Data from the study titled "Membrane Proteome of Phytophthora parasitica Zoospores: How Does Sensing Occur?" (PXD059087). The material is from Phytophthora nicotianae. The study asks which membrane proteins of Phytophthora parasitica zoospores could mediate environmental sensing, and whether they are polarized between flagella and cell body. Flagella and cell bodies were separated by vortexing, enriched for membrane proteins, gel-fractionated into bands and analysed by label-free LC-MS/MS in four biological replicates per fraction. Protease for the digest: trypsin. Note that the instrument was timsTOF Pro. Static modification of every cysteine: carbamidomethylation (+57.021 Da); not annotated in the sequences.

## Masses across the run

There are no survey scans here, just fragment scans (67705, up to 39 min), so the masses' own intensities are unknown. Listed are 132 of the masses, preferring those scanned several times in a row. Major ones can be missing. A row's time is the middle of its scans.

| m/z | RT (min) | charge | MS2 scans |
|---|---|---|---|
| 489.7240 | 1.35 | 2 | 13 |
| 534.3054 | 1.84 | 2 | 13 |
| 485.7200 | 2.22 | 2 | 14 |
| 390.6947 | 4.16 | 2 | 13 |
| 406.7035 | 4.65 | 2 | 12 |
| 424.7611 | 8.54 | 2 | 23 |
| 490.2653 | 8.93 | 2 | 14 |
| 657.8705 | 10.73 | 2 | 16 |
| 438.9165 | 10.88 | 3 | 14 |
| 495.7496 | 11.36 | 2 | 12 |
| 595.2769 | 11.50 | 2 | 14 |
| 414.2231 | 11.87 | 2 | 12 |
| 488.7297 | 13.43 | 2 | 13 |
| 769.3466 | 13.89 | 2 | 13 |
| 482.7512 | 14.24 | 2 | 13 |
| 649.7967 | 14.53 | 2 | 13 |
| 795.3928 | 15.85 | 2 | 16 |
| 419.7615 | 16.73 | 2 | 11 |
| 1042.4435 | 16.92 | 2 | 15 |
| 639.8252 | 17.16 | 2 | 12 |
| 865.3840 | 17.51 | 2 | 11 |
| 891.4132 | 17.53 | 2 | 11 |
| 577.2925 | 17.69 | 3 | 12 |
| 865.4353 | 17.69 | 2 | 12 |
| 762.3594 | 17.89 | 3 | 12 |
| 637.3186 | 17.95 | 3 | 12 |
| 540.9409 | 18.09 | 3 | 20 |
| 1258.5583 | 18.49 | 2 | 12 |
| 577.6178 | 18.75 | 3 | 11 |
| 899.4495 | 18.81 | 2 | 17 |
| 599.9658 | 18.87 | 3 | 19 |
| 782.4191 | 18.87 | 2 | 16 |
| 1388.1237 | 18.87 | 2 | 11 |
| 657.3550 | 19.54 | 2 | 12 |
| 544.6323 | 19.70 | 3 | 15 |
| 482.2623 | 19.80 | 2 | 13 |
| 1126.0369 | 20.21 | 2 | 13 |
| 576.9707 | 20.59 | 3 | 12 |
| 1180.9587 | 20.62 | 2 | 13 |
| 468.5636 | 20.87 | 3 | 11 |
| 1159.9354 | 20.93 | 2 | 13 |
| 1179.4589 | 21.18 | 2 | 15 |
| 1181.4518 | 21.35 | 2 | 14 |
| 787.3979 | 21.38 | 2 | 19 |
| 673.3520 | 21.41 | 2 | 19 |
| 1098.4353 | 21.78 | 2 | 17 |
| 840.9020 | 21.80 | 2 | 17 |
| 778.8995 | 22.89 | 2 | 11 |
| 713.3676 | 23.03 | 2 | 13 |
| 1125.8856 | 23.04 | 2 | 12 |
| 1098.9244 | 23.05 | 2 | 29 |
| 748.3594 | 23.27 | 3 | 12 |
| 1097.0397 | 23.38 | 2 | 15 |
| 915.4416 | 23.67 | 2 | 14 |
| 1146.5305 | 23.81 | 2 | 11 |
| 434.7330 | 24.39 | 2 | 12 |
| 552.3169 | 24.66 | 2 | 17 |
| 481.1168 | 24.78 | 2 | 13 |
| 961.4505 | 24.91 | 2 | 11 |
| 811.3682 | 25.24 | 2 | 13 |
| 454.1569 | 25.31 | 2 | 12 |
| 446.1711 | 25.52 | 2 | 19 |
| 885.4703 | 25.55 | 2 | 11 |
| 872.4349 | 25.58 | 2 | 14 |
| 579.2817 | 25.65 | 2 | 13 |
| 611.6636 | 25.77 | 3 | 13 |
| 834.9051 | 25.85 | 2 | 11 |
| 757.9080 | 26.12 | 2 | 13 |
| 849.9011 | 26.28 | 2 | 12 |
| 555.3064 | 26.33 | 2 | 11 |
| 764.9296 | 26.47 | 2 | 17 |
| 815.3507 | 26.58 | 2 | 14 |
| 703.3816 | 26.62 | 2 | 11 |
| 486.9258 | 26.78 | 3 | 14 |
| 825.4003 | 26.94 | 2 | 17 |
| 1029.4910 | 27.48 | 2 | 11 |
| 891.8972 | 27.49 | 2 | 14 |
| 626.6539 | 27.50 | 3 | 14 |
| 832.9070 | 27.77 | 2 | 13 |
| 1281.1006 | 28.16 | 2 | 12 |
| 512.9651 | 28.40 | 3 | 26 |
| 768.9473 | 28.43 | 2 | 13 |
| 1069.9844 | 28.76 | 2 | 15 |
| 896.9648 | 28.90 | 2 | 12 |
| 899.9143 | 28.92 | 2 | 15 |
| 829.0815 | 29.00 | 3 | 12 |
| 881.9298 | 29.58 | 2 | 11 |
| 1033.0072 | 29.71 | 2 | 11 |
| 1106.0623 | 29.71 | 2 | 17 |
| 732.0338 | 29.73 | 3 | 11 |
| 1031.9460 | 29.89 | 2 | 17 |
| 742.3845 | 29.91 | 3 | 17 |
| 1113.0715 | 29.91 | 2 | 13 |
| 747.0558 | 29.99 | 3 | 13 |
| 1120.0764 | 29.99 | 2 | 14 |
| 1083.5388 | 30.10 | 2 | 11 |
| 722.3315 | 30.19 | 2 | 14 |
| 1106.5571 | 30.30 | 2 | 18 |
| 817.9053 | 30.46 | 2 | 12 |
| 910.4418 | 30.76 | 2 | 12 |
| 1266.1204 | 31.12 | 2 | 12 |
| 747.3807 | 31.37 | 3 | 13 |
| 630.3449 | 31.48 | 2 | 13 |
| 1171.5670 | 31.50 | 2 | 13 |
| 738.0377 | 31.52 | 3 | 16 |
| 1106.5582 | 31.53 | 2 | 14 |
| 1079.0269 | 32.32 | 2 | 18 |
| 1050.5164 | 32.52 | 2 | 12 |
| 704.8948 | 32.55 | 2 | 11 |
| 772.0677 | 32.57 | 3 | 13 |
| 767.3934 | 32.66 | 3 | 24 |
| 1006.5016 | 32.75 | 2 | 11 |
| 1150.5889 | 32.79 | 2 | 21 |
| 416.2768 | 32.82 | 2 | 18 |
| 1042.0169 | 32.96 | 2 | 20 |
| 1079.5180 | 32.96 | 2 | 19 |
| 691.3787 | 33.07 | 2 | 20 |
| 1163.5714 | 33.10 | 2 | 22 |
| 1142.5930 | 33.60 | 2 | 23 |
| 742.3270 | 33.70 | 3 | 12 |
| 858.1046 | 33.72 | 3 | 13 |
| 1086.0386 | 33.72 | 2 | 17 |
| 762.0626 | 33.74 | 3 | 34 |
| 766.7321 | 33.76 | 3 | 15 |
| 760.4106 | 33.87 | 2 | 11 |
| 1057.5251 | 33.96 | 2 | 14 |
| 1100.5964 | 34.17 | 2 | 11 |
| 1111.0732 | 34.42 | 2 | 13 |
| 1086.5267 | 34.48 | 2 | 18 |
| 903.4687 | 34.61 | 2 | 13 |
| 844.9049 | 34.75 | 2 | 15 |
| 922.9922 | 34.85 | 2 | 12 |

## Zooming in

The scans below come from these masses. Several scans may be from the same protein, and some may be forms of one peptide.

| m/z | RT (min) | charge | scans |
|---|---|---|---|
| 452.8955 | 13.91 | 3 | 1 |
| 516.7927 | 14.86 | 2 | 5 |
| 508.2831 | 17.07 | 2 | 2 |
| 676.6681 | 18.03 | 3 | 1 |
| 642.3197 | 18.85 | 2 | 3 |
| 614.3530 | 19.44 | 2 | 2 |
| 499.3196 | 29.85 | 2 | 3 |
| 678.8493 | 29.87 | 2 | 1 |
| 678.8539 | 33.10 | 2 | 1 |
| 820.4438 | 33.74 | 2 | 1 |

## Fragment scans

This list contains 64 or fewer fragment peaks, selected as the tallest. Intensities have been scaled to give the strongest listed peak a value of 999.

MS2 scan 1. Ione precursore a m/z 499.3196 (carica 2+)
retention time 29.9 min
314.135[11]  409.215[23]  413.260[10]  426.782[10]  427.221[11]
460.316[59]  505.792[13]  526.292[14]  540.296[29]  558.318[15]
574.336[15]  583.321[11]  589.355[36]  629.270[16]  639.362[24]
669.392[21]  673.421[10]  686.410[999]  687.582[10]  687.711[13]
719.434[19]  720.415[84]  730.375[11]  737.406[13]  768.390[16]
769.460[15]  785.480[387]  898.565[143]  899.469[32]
Peaks accounted for: internal PES 314.135, internal PESI 427.221, y4 460.316, y5 589.355, y6-NH3 669.392, y6 686.410, y7 785.480, y8 898.565
Peptide call: VLVPESILK, probability 0.99
Protein: 60S ribosomal protein L7 (AM587_10014575, A0A0W8C759)

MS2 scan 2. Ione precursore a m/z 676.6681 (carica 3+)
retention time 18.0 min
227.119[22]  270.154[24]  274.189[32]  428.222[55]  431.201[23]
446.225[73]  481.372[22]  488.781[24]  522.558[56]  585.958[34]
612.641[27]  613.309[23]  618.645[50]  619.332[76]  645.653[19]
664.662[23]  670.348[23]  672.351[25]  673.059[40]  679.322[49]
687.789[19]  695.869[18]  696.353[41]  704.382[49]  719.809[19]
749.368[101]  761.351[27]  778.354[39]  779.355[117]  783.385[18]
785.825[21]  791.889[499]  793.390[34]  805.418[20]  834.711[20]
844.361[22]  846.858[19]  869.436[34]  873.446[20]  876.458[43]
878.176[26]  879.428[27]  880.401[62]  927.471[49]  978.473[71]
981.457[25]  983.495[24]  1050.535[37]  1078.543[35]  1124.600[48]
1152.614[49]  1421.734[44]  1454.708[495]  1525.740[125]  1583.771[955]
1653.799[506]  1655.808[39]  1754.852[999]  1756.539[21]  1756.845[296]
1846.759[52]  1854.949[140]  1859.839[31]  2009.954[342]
Peaks accounted for: y2 274.189, b5-H2O 428.222, y8-H2O(2+) 431.201, b5 446.225, y18(3+) 618.645, y12(2+) 679.322, y7 778.354, y15-NH3(2+) 783.385, y15(2+) 791.889, y18(2+) 927.471, y9 978.473, b11 1050.535, y13 1454.708, y14 1525.740, y16 1653.799, y17 1754.852
Peptide call: SSVTAGAPEHLVTTGGECVR, probability 0.99
Protein: Nicastrin (L914_01409, W2P303)

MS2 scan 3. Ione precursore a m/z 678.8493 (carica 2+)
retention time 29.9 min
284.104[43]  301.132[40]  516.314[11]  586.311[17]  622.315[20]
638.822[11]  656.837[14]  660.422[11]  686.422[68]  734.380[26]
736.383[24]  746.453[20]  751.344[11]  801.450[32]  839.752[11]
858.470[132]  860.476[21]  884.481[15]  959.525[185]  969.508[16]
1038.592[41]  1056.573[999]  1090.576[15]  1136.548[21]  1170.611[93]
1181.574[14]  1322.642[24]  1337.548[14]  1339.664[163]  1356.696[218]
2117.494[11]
Peaks accounted for: b2-NH3 284.104, b2 301.132, y4 516.314, y6 686.422, y7 801.450, y8 858.470, y9 959.525, y10 1056.573, y11 1170.611, parent 1356.696
Peptide call: WNPTGN[Deamidated]GLLVER, probability 0.99
Protein: Nicastrin (L914_01409, W2P303)

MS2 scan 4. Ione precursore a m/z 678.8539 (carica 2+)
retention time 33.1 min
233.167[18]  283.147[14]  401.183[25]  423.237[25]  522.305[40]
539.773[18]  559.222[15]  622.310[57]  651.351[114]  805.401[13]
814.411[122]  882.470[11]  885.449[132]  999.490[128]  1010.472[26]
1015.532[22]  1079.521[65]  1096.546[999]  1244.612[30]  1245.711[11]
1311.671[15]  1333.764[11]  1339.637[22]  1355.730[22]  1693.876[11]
Peaks accounted for: a2 233.167, y3 423.237, y4 522.305, y9-H2O(2+) 539.773, y10(2+) 622.310, y5 651.351, y6 814.411, y7 885.449, y8 999.490, y9-NH3 1079.521, y9 1096.546
Peptide call: LFPNAYEVFTR, probability 0.99
Protein: Nicastrin (L914_01409, W2P303)

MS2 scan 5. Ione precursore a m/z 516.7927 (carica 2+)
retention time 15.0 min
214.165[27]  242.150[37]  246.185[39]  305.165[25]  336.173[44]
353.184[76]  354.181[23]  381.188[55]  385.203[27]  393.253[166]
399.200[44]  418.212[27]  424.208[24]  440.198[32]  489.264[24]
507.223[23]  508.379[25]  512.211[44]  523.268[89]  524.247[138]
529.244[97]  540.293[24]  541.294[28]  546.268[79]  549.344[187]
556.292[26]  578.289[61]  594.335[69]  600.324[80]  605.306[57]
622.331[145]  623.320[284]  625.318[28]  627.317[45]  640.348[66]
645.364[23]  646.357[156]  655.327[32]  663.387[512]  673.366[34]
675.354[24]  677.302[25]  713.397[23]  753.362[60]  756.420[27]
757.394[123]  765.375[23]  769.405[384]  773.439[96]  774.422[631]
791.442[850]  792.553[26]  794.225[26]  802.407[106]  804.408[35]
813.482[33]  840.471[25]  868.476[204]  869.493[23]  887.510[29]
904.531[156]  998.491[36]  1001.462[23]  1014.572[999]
Peaks accounted for: b2 242.150, y2 246.185, b3-NH3 353.184, y3 393.253, internal QNGV 399.200, internal NGVF 418.212, b5-H2O 523.268, b5-NH3 524.247, y5 549.344, b6-H2O 622.331, b6-NH3 623.320, b6 640.348, y6-NH3 646.357, y6 663.387, b7-H2O 769.405, y7-NH3 774.422, y7 791.442, b8-H2O 868.476, y8-NH3 887.510, y8 904.531
Peptide call: QIQNGVFVK, probability 0.90
Protein: 60S ribosomal protein L7 (AM587_10014575, A0A0W8C759)

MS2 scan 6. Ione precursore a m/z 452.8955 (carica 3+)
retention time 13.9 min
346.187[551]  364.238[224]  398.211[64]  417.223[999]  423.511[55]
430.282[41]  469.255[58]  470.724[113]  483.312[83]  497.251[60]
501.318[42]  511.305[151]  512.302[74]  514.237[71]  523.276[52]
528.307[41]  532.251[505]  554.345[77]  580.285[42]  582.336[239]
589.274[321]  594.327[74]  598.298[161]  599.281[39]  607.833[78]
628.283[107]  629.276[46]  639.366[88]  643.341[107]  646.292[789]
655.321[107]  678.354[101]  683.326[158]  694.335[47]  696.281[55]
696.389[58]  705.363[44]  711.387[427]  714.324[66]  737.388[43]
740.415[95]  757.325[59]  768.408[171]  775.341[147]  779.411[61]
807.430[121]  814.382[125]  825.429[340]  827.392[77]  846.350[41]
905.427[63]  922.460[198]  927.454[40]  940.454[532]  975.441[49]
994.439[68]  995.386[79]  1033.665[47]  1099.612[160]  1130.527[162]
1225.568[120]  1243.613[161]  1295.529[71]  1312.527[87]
Peaks accounted for: y3 346.187, b3 364.238, y4 417.223, internal LHFA 469.255, b9(2+) 470.724, a4 483.312, b10-H2O(2+) 497.251, b4 511.305, y5-H2O 514.237, y5 532.251, a5 554.345, b5 582.336, y6 589.274, y7-H2O 628.283, y7-NH3 629.276, y7 646.292, b6 711.387, a7 740.415, y8-H2O 757.325, b7 768.408, y8 775.341, b8-H2O 807.430, b8 825.429, b9-H2O 922.460, b9 940.454, y10-H2O 975.441, y12-H2O 1225.568
Peptide call: LLHFAEGGDAGNR, probability 0.99
Protein: 60S ribosomal protein L7 (AM587_10014575, A0A0W8C759)

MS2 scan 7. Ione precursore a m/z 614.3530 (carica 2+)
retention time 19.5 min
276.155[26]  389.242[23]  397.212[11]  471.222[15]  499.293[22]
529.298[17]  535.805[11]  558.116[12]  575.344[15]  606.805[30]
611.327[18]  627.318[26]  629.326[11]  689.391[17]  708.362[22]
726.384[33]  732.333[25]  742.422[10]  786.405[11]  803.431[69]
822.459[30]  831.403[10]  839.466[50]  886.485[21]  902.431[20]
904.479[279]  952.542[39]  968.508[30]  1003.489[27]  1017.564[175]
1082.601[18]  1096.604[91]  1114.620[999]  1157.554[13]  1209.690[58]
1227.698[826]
Peaks accounted for: y2 276.155, y3 389.242, y5 575.344, internal PLTNNS 627.318, y6 689.391, y7-NH3 786.405, y7 803.431, b8 839.466, y8 904.479, y9 1017.564, y10-H2O 1096.604, y10 1114.620, parent 1227.698
Peptide call: IPLTNNSVIEK, probability 0.99
Protein: 60S ribosomal protein L7 (AM587_10014575, A0A0W8C759)

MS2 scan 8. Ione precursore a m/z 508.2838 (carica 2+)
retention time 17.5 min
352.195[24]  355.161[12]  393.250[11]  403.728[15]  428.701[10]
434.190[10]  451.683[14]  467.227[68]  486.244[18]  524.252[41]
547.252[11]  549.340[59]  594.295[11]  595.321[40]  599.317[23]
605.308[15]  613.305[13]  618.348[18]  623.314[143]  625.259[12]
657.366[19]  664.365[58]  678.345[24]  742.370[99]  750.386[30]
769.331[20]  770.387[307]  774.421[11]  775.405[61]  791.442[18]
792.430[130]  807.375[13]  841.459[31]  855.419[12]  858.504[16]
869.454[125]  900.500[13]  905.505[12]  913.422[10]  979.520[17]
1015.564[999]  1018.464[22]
Relative to scan 5, the neutral mass is about 17.02 Da lighter. Shared peaks include scan 5's y3, y5 and y7.
Peaks accounted for: y3 393.250, b4 467.227, b5 524.252, y5 549.340, a6 595.321, b6-H2O 605.308, b6 623.314, b7 770.387, y7-NH3 774.421, y7 791.442, a8 841.459, b8 869.454, parent 1015.564
Peptide call: [Gln->pyro-Glu]-QIQNGVFVK, probability 0.98
Protein: 60S ribosomal protein L7 (AM587_10014575, A0A0W8C759)

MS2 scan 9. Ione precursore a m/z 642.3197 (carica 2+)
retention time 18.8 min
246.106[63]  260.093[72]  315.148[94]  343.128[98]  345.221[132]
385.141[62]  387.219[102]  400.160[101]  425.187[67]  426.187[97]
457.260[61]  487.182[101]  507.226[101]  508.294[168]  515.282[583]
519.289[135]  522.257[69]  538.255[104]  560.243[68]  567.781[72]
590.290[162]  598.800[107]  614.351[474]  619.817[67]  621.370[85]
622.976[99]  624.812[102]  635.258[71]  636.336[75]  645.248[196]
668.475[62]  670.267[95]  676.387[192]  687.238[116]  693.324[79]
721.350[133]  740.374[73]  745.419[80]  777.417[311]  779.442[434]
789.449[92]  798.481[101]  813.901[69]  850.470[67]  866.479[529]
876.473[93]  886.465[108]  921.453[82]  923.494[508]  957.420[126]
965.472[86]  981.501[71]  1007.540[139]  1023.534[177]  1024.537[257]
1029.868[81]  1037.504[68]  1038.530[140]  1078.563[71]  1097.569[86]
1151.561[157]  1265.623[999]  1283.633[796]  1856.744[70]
Peaks accounted for: b3 246.106, b4-NH3 343.128, b5 507.226, y5 515.282, y11-NH3(2+) 590.290, y11(2+) 598.800, y6 614.351, y7 777.417, y9 1038.530, parent 1283.633
Peptide call: STGNFYVPAEAK, probability 0.90
Protein: 60S ribosomal protein L7 (AM587_10014575, A0A0W8C759)

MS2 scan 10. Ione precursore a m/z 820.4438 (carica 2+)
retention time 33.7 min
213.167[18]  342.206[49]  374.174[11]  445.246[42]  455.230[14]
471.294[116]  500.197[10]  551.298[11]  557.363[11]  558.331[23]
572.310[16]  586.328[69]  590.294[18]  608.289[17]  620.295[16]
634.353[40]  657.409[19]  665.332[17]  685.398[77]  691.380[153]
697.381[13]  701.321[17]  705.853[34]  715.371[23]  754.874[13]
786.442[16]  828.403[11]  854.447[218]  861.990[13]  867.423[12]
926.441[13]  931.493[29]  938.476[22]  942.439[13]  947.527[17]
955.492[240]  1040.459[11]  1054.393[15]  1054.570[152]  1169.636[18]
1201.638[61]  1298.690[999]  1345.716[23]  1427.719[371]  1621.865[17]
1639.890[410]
Peaks accounted for: b3 342.206, internal EPF 374.174, internal PFVT 445.246, y4 471.294, a5 558.331, b5 586.328, y5 634.353, internal PFVTYG 665.332, b6 685.398, y6 691.380, y12-NH3(2+) 705.853, b7 786.442, y7 854.447, b8-H2O 931.493, y8-NH3 938.476, y8 955.492, y9 1054.570, y10 1201.638, y11 1298.690, y12 1427.719, parent 1639.890
Peptide call: LVEPFVTYGYPNLK, probability 0.99
Protein: 60S ribosomal protein L7 (AM587_10014575, A0A0W8C759)

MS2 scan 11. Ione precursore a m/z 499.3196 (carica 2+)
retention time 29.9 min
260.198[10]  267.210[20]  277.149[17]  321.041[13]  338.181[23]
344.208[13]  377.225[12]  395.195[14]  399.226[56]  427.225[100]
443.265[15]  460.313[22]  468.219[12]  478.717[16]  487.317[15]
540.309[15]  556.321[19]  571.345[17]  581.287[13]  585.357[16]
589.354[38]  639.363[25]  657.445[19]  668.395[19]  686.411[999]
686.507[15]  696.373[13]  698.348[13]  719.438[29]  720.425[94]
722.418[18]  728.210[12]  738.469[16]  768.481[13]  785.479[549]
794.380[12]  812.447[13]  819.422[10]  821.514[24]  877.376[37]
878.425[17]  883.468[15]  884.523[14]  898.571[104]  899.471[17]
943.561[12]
The same precursor as scan 1 and at about the same time. Shared peaks include scan 1's y4, y5, y6, y7 and y8.
Peaks accounted for: y2 260.198, y4 460.313, y5-H2O 571.345, y5 589.354, y6-H2O 668.395, y6 686.411, b7-H2O 720.425, y7 785.479, y8 898.571
Peptide call: VLVPESILK, probability 0.99
Protein: 60S ribosomal protein L7 (AM587_10014575, A0A0W8C759)

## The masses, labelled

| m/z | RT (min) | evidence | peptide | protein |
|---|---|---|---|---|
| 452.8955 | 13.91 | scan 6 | LLHFAEGGDAGNR | 60S ribosomal protein L7 (A0A0W8C759) |
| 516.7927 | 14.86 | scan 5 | QIQNGVFVK | 60S ribosomal protein L7 (A0A0W8C759) |
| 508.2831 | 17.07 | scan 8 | [Gln->pyro-Glu]-QIQNGVFVK | 60S ribosomal protein L7 (A0A0W8C759) |
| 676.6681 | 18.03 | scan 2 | SSVTAGAPEHLVTTGGECVR | Nicastrin (W2P303) |
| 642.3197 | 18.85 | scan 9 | STGNFYVPAEAK | 60S ribosomal protein L7 (A0A0W8C759) |
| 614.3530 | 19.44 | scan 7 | IPLTNNSVIEK | 60S ribosomal protein L7 (A0A0W8C759) |
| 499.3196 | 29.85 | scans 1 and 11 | VLVPESILK | 60S ribosomal protein L7 (A0A0W8C759) |
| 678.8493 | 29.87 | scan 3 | WNPTGN[Deamidated]GLLVER | Nicastrin (W2P303) |
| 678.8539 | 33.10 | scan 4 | LFPNAYEVFTR | Nicastrin (W2P303) |
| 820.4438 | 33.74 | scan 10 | LVEPFVTYGYPNLK | 60S ribosomal protein L7 (A0A0W8C759) |

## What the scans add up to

- Scans 1, 5, 6, 7, 8, 9, 10 and 11: 6 peptides of 60S ribosomal protein L7 (AM587_10014575, A0A0W8C759). These scans cover residues 58-66, 123-134, 162-170, 181-194, 213-223 and 270-282 of its 294 residues.
- Scans 2, 3 and 4: 3 peptides of Nicastrin (L914_01409, W2P303). These scans cover residues 20-39, 146-157 and 582-592 of its 719 residues.